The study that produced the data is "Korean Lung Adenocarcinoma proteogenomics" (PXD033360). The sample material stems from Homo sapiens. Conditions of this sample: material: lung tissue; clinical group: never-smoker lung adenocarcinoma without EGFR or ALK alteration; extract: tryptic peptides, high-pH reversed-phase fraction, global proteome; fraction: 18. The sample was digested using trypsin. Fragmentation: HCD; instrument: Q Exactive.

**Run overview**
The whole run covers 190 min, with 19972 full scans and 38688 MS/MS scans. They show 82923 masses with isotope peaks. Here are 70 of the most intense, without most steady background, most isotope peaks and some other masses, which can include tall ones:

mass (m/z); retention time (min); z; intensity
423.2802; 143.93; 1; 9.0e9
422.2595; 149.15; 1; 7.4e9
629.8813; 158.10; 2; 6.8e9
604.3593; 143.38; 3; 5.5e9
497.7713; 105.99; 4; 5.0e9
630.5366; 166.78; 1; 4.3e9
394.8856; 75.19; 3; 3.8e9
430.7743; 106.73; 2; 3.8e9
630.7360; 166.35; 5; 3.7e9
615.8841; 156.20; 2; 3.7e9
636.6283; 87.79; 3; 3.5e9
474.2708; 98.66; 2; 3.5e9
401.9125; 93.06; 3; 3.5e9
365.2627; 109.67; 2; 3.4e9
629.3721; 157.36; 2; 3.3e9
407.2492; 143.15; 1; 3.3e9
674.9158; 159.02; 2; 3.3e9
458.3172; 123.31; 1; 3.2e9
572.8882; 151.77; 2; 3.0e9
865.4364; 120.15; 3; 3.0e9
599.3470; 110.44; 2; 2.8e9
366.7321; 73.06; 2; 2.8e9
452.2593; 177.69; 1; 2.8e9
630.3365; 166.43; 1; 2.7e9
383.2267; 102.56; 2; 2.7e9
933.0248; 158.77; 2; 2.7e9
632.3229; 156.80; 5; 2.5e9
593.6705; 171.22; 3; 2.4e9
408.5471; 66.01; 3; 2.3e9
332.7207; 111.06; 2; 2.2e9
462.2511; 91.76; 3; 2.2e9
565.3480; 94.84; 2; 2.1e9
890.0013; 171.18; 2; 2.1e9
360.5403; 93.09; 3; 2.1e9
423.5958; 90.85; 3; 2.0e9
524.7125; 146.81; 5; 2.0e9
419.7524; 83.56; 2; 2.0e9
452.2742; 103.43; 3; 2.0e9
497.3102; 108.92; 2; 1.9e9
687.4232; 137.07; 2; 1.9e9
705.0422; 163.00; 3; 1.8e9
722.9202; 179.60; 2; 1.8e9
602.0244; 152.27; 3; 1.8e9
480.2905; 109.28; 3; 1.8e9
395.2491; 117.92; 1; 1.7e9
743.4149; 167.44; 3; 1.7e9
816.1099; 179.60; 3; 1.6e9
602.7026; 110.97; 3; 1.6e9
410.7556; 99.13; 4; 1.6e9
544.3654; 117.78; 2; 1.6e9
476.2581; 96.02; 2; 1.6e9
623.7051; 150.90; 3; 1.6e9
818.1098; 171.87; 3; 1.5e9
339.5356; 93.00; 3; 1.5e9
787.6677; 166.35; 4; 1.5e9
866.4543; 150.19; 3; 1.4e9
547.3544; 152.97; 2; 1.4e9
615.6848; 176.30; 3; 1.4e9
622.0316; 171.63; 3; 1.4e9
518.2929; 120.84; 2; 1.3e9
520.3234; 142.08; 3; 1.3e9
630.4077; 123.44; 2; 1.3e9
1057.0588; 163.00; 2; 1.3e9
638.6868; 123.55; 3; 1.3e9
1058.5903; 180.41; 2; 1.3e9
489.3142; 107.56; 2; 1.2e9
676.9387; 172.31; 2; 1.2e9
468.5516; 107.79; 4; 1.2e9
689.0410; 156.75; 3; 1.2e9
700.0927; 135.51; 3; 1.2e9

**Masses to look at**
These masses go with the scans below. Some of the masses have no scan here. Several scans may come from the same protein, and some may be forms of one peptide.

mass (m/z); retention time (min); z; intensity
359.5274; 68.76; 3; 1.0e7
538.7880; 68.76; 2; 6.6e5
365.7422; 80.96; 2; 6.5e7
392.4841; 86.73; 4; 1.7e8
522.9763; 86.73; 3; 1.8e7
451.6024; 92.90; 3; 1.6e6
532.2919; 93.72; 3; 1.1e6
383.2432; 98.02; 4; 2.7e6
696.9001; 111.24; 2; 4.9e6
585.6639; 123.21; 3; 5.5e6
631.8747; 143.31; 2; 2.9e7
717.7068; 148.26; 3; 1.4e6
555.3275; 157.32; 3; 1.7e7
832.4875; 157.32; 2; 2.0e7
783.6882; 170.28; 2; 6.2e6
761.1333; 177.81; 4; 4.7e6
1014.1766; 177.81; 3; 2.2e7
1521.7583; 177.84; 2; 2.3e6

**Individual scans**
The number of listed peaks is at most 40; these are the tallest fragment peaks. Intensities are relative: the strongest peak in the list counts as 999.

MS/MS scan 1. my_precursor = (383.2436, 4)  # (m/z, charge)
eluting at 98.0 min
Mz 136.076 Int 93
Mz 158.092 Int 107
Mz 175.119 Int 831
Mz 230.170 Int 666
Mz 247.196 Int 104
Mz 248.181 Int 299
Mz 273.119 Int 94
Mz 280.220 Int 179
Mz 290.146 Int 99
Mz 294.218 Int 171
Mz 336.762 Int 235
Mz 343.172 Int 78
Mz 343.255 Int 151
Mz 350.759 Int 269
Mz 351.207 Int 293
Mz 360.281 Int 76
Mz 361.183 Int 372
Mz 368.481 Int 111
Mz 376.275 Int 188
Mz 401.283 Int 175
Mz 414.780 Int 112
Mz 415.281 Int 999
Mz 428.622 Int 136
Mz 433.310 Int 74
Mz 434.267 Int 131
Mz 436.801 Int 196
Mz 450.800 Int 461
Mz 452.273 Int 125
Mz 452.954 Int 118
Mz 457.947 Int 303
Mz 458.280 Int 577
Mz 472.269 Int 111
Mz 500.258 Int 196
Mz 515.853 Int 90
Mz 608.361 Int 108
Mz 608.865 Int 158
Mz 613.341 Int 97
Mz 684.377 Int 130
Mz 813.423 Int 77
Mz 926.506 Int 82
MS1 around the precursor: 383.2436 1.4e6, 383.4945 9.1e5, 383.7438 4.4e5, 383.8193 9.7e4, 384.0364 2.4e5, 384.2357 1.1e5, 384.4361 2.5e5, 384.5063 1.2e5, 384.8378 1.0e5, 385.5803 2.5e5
Candidate peptides:
* (+229.16)-K(+229.16)LEALRADR (confidence 99%)
Source protein: Sterile alpha motif domain-containing protein 9-like (SAMD9L, Q8IVG5)
Peak labels:
- y1-NH3, 158.092
- y1, 175.119
- tag ion, 230.170
- y2-NH3, 273.119
- y2, 290.146
- b1++, 294.218
- y3-H2O, 343.172
- b2++, 350.759
- y6++, 351.207
- y3, 361.183
- b3++, 415.281
- b4++, 450.800
- y8++, 472.269
- y4-NH3, 500.258
- y5-NH3, 613.341
- y6-NH3, 684.377
- y7-NH3, 813.423
- y8-NH3, 926.506

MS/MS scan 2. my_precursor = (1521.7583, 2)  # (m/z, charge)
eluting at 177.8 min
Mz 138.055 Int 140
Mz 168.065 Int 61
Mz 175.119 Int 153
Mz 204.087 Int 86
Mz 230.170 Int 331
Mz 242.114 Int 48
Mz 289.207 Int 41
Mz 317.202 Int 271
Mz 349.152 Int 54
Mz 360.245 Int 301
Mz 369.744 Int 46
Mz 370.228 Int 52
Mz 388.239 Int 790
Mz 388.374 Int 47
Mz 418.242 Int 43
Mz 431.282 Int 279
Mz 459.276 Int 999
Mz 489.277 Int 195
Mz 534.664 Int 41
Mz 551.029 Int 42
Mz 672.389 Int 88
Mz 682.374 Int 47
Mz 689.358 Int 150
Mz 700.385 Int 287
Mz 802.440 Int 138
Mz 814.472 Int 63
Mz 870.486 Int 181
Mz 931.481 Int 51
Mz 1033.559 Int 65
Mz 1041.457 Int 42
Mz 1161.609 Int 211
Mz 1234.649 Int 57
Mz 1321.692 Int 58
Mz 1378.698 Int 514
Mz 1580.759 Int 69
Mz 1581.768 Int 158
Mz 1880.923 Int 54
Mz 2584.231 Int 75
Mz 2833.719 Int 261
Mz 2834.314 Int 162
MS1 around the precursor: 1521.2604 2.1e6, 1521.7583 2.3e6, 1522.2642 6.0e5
Candidate peptides:
* (+229.16)-SAAPGSLGYQWLSDGSGVFEIAEASGVR with an M+2 precursor (confidence 90%)
Source protein: Heat shock protein 75 kDa, mitochondrial (TRAP1, Q12931)
Peak labels:
- y1, 175.119
- tag ion, 230.170
- internal PGS, 242.114
- a1, 289.207
- b1, 317.202
- internal GYQ, 349.152
- a2, 360.245
- b2-H2O, 370.228
- b2, 388.239
- y4, 418.242
- a3, 431.282
- b3, 459.276
- y5, 489.277
- a6, 672.389
- b6-H2O, 682.374
- y7, 689.358
- b6, 700.385
- y8, 802.440
- b8, 870.486
- y9, 931.481
- b9, 1033.559
- b10, 1161.609
- y12, 1234.649
- y14, 1378.698
- y16, 1580.759
- y16 13C, 1581.768

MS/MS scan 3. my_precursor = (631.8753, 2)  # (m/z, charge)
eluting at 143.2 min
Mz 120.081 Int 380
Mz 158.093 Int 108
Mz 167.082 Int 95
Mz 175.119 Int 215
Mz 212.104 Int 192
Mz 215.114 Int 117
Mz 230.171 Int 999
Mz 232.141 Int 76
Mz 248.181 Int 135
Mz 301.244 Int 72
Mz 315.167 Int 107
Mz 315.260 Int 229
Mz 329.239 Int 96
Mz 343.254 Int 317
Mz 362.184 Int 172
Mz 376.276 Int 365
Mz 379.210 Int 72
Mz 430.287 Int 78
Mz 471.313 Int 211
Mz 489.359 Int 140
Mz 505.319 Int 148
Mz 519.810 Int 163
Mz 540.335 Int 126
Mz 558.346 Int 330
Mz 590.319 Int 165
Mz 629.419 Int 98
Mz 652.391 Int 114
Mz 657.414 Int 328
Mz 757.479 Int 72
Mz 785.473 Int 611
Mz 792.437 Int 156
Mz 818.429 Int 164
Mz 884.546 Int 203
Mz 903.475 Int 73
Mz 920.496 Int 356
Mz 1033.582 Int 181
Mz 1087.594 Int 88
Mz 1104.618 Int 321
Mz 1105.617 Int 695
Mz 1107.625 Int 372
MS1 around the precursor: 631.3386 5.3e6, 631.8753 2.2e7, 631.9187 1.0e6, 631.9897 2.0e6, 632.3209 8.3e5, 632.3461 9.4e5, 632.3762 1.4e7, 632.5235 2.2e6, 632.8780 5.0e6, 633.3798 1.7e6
Candidate peptides:
* (+229.16)-LQSVQVFGR (confidence 99%)
Source protein: Small ribosomal subunit protein uS9 (RPS16, P62249)
Peak labels:
- immonium F, 120.081
- y1-NH3, 158.093
- y1, 175.119
- y2-NH3, 215.114
- tag ion, 230.171
- y2, 232.141
- internal QSV, 315.167
- a1, 315.260
- b1, 343.254
- y3-NH3, 362.184
- y3, 379.210
- b2, 471.313
- b3-H2O, 540.335
- b3, 558.346
- a4, 629.419
- b4, 657.414
- a5, 757.479
- b5, 785.473
- y7, 792.437
- b6, 884.546
- y8-NH3, 903.475
- y8, 920.496

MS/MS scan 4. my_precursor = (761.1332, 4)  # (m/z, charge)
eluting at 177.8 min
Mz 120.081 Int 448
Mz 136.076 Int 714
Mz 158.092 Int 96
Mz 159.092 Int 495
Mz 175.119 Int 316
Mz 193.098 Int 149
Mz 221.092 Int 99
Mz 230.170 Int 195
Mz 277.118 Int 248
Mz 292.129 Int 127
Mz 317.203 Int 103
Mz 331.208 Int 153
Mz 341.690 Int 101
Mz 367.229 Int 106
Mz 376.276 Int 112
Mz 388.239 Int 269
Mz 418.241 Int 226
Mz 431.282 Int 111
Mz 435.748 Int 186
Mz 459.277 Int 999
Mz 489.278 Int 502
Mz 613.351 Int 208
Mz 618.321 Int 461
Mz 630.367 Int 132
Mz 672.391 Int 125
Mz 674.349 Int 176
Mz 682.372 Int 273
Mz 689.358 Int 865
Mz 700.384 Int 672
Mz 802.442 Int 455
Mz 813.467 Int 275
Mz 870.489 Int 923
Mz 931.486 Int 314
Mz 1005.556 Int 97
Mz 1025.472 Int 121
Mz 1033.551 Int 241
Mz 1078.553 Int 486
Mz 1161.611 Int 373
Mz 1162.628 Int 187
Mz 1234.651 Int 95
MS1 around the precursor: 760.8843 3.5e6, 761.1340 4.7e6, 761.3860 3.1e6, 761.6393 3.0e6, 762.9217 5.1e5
Candidate peptides:
* (+229.16)-SAAPGSLGYQWLSDGSGVFEIAEASGVR with an M+1 precursor (confidence 99%)
Source protein: Heat shock protein 75 kDa, mitochondrial (TRAP1, Q12931)
Peak labels:
- immonium F, 120.081
- immonium Y, 136.076
- y1-NH3, 158.092
- immonium W, 159.092
- y1, 175.119
- internal GY-CO, 193.098
- internal GY, 221.092
- tag ion, 230.170
- internal FE, 277.118
- internal YQ, 292.129
- b1, 317.203
- y3, 331.208
- b2, 388.239
- y4, 418.241
- a3, 431.282
- b3, 459.277
- y5, 489.278
- b5, 613.351
- y6, 618.321
- a6, 672.391
- b6-H2O, 682.372
- y7, 689.358
- b6, 700.384
- y8, 802.442
- b7, 813.467
- b8, 870.489
- y9, 931.486
- a9, 1005.556
- b9, 1033.551
- y10, 1078.553
- b10, 1161.611
- y12, 1234.651

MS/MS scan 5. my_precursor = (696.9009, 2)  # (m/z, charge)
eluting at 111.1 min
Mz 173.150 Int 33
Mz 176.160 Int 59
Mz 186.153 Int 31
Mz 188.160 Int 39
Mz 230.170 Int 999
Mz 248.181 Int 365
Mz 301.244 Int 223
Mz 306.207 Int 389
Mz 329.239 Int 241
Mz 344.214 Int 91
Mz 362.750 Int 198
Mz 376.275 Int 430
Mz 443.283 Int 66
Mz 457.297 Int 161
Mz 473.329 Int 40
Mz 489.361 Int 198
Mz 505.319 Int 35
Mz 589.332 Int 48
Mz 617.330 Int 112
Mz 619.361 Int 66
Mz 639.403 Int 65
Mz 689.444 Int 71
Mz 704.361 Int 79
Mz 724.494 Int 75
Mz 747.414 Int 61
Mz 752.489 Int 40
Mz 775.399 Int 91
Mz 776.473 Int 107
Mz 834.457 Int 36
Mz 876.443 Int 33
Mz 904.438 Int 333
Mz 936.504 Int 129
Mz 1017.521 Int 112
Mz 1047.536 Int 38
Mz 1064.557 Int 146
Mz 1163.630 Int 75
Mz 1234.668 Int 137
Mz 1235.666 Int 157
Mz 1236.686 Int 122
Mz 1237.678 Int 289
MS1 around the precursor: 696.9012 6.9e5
Candidate peptides:
* (+229.16)-VQC(+57.02)SAELK(+229.16) (confidence 99%)
Source protein: Frizzled-1 (FZD1, Q9UP38)
Peak labels:
- tag ion, 230.170
- a1, 301.244
- b1, 329.239
- y1, 376.275
- b2, 457.297
- y2, 489.361
- a3, 589.332
- b3, 617.330
- y4, 689.444
- b4, 704.361
- b5, 775.399
- y5, 776.473
- a6, 876.443
- b6, 904.438
- y6, 936.504
- b7, 1017.521
- y7-NH3, 1047.536
- y7, 1064.557

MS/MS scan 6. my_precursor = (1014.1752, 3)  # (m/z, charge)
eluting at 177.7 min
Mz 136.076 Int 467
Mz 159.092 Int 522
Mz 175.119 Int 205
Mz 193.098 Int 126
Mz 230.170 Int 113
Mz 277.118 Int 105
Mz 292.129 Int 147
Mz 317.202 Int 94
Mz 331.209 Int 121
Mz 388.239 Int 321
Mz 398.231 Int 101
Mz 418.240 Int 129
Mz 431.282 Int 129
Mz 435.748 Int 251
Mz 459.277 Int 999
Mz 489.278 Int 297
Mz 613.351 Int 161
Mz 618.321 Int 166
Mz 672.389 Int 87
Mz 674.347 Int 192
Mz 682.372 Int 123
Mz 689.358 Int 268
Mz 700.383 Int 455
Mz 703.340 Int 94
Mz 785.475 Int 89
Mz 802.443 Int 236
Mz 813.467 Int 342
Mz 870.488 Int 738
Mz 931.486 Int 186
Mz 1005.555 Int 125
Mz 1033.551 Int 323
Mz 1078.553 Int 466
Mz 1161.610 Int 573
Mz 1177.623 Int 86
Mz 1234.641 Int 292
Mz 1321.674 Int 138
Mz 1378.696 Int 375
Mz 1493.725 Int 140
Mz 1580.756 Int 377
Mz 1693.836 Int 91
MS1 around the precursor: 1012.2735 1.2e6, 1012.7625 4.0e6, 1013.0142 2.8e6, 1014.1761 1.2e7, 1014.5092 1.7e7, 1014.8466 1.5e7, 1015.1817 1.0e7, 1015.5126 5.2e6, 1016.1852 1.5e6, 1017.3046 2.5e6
Candidate peptides:
* (+229.16)-SAAPGSLGYQWLSDGSGVFEIAEASGVR (confidence 99%)
Source protein: Heat shock protein 75 kDa, mitochondrial (TRAP1, Q12931)
Peak labels:
- immonium Y, 136.076
- immonium W, 159.092
- y1, 175.119
- tag ion, 230.170
- internal FE, 277.118
- internal YQ, 292.129
- b1, 317.202
- y3, 331.209
- b2, 388.239
- y4, 418.240
- a3, 431.282
- b3, 459.277
- y5, 489.278
- b5, 613.351
- y6, 618.321
- a6, 672.389
- b6-H2O, 682.372
- y7, 689.358
- b6, 700.383
- a7, 785.475
- y8, 802.443
- b7, 813.467
- b8, 870.488
- y9, 931.486
- a9, 1005.555
- b9, 1033.551
- y10, 1078.553
- b10, 1161.610
- y11, 1177.623
- y12, 1234.641
- y13, 1321.674
- y14, 1378.696
- y15, 1493.725
- y16, 1580.756
- y17, 1693.836

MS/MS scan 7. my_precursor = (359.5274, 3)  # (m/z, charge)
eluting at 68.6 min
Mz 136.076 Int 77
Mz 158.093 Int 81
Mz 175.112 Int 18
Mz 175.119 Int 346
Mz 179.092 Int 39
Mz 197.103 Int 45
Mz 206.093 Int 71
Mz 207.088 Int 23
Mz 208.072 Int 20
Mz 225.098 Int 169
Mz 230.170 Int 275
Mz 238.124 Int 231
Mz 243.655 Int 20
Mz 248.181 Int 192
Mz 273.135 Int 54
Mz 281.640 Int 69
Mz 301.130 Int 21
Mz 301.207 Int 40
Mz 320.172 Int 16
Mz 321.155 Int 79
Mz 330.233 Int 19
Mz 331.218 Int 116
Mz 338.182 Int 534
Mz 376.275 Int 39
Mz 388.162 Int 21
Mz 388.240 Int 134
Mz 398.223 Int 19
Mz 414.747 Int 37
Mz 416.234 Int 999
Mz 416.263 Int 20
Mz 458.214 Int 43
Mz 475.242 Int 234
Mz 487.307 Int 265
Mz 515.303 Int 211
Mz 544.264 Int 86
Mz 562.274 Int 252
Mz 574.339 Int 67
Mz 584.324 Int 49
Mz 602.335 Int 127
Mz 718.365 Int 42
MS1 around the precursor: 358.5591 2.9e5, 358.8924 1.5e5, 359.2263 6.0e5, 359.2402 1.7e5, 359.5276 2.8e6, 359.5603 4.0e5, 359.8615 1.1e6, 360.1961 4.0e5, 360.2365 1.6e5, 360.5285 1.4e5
Candidate peptides:
* (+229.16)-EGVSHYR (confidence 99%)
Source protein: GPI-anchor transamidase component PIGT (PIGT, Q969N2)
Peak labels:
- immonium Y, 136.076
- y1-NH3, 158.093
- y1, 175.119
- internal SH-CO, 197.103
- internal SH-H2O, 207.088
- internal SH, 225.098
- tag ion, 230.170
- y3++, 238.124
- internal HY-CO, 273.135
- y4++, 281.640
- internal HY, 301.130
- y2-H2O, 320.172
- y2-NH3, 321.155
- a1, 331.218
- y2, 338.182
- internal SHY, 388.162
- a2, 388.240
- b2-H2O, 398.223
- b2, 416.234
- y3-NH3, 458.214
- y3, 475.242
- a3, 487.307
- b3, 515.303
- y4-H2O, 544.264
- y4, 562.274
- a4, 574.339
- b4-H2O, 584.324
- b4, 602.335
- y6, 718.365

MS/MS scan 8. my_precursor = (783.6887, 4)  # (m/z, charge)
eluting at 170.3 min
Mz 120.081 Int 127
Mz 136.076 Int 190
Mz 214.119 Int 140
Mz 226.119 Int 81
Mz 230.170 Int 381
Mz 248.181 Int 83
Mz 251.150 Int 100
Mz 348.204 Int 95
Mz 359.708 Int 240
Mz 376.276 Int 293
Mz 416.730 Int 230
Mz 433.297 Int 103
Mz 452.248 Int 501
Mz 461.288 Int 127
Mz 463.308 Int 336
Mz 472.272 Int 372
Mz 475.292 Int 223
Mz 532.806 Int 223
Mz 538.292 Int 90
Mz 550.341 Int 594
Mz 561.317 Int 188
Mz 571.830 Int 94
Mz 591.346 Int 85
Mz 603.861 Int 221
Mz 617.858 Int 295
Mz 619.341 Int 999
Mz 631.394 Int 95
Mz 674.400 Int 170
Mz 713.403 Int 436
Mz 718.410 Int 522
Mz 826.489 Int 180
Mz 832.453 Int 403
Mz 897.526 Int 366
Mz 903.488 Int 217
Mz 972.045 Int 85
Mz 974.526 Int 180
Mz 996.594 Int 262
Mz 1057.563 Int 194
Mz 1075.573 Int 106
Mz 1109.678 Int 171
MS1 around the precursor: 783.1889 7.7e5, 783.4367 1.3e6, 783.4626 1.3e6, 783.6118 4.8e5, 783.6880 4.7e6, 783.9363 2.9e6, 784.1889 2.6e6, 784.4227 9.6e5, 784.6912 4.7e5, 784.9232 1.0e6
Candidate peptides:
* (+229.16)-NGAFVNAATLGAQETPLHLVALYSSK(+229.16) with an M+1 precursor (confidence 99%)
Source protein: Rabankyrin-5 (ANKFY1, Q9P2R3)
Peak labels:
- immonium F, 120.081
- immonium Y, 136.076
- internal VN, 214.119
- tag ion, 230.170
- internal LH, 251.150
- y4-H2O++, 348.204
- y1, 376.276
- internal PLHL, 461.288
- y2, 463.308
- b3, 472.272
- y3, 550.341
- a4, 591.346
- b4, 619.341
- internal PLHLVA, 631.394
- y4, 713.403
- b5, 718.410
- y5, 826.489
- b6, 832.453
- y6, 897.526
- b7, 903.488
- y16++, 972.045
- b8, 974.526
- y7, 996.594
- b9-H2O, 1057.563
- b9, 1075.573
- y8, 1109.678

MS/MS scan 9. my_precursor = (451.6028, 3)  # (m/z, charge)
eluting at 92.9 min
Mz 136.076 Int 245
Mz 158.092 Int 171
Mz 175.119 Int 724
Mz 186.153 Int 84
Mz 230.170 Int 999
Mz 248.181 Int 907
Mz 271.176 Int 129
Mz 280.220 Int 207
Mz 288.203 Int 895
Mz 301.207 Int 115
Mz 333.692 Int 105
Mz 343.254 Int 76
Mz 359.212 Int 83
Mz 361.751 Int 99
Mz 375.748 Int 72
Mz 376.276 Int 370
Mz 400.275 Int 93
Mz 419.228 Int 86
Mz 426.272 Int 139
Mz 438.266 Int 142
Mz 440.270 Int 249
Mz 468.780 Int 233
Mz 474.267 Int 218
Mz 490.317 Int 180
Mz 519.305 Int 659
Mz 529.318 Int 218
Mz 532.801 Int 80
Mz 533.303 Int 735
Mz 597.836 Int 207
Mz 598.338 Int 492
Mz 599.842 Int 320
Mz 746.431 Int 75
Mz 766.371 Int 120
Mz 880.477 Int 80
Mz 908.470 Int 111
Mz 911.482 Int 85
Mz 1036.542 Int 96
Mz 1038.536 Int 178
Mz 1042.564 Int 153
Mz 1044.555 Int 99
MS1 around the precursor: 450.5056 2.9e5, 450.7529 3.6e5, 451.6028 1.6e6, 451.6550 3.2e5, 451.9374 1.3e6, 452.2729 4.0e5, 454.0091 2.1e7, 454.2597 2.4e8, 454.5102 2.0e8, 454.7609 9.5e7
Candidate peptides:
* (+229.16)-K(+229.16)YEGEIR (confidence 99%)
Source protein: Cingulin-like protein 1 (CGNL1, Q0VF96)
Peak labels:
- immonium Y, 136.076
- y1-NH3, 158.092
- y1, 175.119
- tag ion, 230.170
- y2-NH3, 271.176
- y2, 288.203
- b2++, 375.748
- b3++, 440.270
- b4++, 468.780
- y4, 474.267
- b5++, 533.303
- y6, 766.371

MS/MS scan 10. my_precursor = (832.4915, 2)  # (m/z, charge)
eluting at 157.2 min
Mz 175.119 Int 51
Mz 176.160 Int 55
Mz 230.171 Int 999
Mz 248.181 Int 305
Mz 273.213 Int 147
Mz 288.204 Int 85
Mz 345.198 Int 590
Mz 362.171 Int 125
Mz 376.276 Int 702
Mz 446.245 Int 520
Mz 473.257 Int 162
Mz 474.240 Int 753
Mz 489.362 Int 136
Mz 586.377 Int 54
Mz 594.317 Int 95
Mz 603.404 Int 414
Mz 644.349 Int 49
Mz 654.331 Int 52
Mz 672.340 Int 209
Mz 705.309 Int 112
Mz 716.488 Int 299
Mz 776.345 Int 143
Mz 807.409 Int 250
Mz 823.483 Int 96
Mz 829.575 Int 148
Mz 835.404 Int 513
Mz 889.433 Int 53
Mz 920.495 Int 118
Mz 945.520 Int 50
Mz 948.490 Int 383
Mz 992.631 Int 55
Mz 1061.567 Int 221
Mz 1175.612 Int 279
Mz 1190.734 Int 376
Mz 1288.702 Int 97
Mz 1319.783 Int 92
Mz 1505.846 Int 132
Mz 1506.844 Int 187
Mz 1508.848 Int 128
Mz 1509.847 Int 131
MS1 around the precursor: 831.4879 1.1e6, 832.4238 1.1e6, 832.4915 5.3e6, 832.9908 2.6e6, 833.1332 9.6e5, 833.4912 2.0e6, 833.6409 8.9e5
Candidate peptides:
* (+229.16)-DEPTYILNIK(+229.16) (confidence 90%)
Source protein: Apolipoprotein B-100 (APOB, P04114)
Peak labels:
- tag ion, 230.171
- b1, 345.198
- internal PTY, 362.171
- y1, 376.276
- a2, 446.245
- b2, 474.240
- y2, 489.362
- y3-NH3, 586.377
- y3, 603.404
- a4, 644.349
- b4-H2O, 654.331
- b4, 672.340
- y4, 716.488
- a5, 807.409
- p-H2O++, 823.483
- y5, 829.575
- b5, 835.404
- a6, 920.495
- b6, 948.490
- y6, 992.631
- b7, 1061.567
- b8, 1175.612
- y8, 1190.734
- b9, 1288.702
- y9, 1319.783

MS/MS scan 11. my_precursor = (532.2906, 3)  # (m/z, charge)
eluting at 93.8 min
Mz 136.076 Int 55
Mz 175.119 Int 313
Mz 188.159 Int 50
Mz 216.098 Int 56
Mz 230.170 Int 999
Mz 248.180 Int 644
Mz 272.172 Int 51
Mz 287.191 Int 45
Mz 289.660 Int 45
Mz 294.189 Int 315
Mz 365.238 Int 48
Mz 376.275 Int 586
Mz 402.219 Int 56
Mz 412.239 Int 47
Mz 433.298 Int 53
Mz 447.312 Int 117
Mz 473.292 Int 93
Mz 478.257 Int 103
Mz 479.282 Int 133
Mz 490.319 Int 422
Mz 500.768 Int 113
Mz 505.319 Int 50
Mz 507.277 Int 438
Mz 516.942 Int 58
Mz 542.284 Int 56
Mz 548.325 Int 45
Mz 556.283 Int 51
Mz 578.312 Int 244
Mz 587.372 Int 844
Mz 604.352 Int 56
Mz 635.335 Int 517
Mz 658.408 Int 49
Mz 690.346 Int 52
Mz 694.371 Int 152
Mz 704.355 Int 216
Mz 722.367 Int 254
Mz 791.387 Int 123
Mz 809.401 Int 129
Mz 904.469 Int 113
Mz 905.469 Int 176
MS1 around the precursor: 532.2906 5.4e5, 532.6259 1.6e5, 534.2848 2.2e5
Candidate peptides:
* (+229.16)-GGYAGSSQAPNK(+229.16) (confidence 99%)
Source protein: Ubiquitin-associated protein 2 (UBAP2, Q5T6F2)
Peak labels:
- immonium Y, 136.076
- internal SQ, 216.098
- tag ion, 230.170
- b1, 287.191
- y3++, 294.189
- y1, 376.275
- y2-NH3, 473.292
- a3, 479.282
- y2, 490.319
- y8-NH3++, 500.768
- b3, 507.277
- b4, 578.312
- y3, 587.372
- b5, 635.335
- y4, 658.408
- a6, 694.371
- b6-H2O, 704.355
- b6, 722.367
- b7-H2O, 791.387
- b7, 809.401

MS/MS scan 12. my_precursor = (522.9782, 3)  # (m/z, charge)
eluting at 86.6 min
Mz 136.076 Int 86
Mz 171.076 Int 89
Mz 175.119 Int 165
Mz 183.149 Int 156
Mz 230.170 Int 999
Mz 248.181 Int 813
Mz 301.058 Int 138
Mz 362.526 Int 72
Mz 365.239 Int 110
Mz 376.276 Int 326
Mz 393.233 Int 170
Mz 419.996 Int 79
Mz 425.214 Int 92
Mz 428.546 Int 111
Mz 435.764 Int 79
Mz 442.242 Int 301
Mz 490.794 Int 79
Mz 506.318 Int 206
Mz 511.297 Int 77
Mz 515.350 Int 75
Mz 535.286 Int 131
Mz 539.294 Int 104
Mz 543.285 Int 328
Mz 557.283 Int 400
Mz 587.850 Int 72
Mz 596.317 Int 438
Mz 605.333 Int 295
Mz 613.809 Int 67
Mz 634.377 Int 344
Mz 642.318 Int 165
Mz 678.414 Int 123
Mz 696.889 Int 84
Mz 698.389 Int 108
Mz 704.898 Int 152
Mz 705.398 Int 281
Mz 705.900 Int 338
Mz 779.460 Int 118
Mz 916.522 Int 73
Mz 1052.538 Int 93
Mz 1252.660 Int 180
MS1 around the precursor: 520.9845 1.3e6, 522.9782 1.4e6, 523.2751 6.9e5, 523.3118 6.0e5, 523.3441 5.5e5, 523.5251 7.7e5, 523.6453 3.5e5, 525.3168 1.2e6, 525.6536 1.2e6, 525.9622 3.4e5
Candidate peptides:
* (+229.16)-YIQHTYRK(+229.16) (confidence 98%)
Source protein: Rho GDP-dissociation inhibitor 1 (ARHGDIA, P52565)
Peak labels:
- immonium Y, 136.076
- tag ion, 230.170
- a1, 365.239
- y1, 376.276
- b1, 393.233
- b2, 506.318
- y2-NH3, 515.350
- y7++, 587.850
- b3, 634.377
- y3-NH3, 678.414
- y4-NH3, 779.460
- y5-NH3, 916.522

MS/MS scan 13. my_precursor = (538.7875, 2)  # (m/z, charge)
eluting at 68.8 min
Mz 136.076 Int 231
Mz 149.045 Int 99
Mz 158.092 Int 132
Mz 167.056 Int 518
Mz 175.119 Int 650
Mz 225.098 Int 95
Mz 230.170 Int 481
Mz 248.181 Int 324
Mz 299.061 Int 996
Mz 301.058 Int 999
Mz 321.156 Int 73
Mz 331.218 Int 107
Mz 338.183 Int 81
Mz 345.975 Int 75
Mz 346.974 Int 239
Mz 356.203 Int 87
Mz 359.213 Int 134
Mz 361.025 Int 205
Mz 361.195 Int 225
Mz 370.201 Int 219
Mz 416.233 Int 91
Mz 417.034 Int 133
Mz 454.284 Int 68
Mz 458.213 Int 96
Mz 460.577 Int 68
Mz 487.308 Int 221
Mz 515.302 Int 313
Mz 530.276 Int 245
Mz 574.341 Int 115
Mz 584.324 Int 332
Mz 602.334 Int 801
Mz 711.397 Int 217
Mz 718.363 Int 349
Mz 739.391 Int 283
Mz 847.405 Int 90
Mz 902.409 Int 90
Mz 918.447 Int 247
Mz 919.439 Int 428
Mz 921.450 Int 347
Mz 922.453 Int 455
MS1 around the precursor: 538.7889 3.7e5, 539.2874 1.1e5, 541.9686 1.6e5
The same neutral mass as scan 7, in a different charge state and at about the same time. Shared peaks include scan 7's b2, b3, b4, y1, y2 and y6.
Candidate peptides:
* (+229.16)-EGVSHYR (confidence 99%)
Source protein: GPI-anchor transamidase component PIGT (PIGT, Q969N2)
Peak labels:
- immonium Y, 136.076
- y1-NH3, 158.092
- y1, 175.119
- internal SH, 225.098
- tag ion, 230.170
- y2-NH3, 321.156
- a1, 331.218
- y2, 338.183
- b1, 359.213
- b5-H2O++, 361.195
- b5++, 370.201
- b2, 416.233
- y3-NH3, 458.213
- a3, 487.308
- b3, 515.302
- p-NH3++, 530.276
- a4, 574.341
- b4-H2O, 584.324
- b4, 602.334
- a5, 711.397
- y6, 718.363
- b5, 739.391

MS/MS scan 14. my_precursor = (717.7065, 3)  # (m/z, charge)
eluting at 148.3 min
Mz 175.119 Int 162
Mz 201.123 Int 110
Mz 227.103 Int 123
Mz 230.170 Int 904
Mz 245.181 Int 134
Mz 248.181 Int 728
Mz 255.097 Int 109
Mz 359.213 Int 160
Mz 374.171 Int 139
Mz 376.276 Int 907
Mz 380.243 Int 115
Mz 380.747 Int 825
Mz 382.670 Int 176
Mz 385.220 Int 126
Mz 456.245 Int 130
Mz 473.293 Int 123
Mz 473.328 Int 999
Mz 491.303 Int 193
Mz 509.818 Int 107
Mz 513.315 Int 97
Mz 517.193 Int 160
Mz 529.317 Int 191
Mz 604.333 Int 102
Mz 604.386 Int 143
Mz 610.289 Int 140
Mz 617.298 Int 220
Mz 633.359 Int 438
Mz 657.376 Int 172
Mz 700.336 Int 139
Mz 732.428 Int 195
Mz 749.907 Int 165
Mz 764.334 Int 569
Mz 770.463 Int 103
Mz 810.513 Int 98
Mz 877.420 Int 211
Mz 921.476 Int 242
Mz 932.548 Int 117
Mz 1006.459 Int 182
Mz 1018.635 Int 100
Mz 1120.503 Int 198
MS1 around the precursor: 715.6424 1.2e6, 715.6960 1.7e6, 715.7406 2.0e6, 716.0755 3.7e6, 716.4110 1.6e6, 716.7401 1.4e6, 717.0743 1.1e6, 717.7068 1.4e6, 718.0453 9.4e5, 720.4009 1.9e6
Candidate peptides:
* (+229.16)-EEEM(+15.99)LENVSLVC(+57.02)PK(+229.16) (confidence 99%)
Source protein: Apolipoprotein B-100 (APOB, P04114)
Peak labels:
- internal SL, 201.123
- tag ion, 230.170
- b1, 359.213
- y1, 376.276
- internal LENV, 456.245
- y2, 473.328
- b3, 617.298
- y3, 633.359
- b4-CH4SO, 700.336
- y4, 732.428
- b4, 764.334
- b5, 877.420
- y6, 932.548
- b6, 1006.459
- b7, 1120.503

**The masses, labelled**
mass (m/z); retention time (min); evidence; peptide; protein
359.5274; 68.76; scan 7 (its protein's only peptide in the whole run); (+229.16)-EGVSHYR; PIGT (rests on one peptide)
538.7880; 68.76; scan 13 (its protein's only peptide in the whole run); (+229.16)-EGVSHYR; PIGT (rests on one peptide)
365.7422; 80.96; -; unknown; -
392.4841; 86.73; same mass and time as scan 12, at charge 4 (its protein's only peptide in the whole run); (+229.16)-YIQHTYRK(+229.16); ARHGDIA (rests on one peptide)
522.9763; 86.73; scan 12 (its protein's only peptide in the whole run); (+229.16)-YIQHTYRK(+229.16); ARHGDIA (rests on one peptide)
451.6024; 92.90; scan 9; (+229.16)-K(+229.16)YEGEIR; CGNL1
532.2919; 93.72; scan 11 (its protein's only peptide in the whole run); (+229.16)-GGYAGSSQAPNK(+229.16); UBAP2 (rests on one peptide)
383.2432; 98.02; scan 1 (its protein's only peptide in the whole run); (+229.16)-K(+229.16)LEALRADR; SAMD9L (rests on one peptide)
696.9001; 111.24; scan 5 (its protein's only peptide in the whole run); (+229.16)-VQC(+57.02)SAELK(+229.16); FZD1 (rests on one peptide)
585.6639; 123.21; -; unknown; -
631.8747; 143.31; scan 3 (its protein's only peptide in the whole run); (+229.16)-LQSVQVFGR; RPS16 (rests on one peptide)
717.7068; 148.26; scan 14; (+229.16)-EEEM(+15.99)LENVSLVC(+57.02)PK(+229.16); APOB
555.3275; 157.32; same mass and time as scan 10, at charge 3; (+229.16)-DEPTYILNIK(+229.16); APOB
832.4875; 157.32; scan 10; (+229.16)-DEPTYILNIK(+229.16); APOB
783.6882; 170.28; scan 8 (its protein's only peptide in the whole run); (+229.16)-NGAFVNAATLGAQETPLHLVALYSSK(+229.16) with an M+1 precursor; ANKFY1 (rests on one peptide)
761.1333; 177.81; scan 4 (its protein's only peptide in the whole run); (+229.16)-SAAPGSLGYQWLSDGSGVFEIAEASGVR with an M+1 precursor; TRAP1 (rests on one peptide)
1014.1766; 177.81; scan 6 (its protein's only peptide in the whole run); (+229.16)-SAAPGSLGYQWLSDGSGVFEIAEASGVR; TRAP1 (rests on one peptide)
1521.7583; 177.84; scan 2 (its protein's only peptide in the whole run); (+229.16)-SAAPGSLGYQWLSDGSGVFEIAEASGVR with an M+2 precursor; TRAP1 (rests on one peptide)

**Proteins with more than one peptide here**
- Scans 10 and 14: 2 peptides of Apolipoprotein B-100 (APOB, P04114). These scans cover residues 28-41 and 148-157 of its 4563 residues.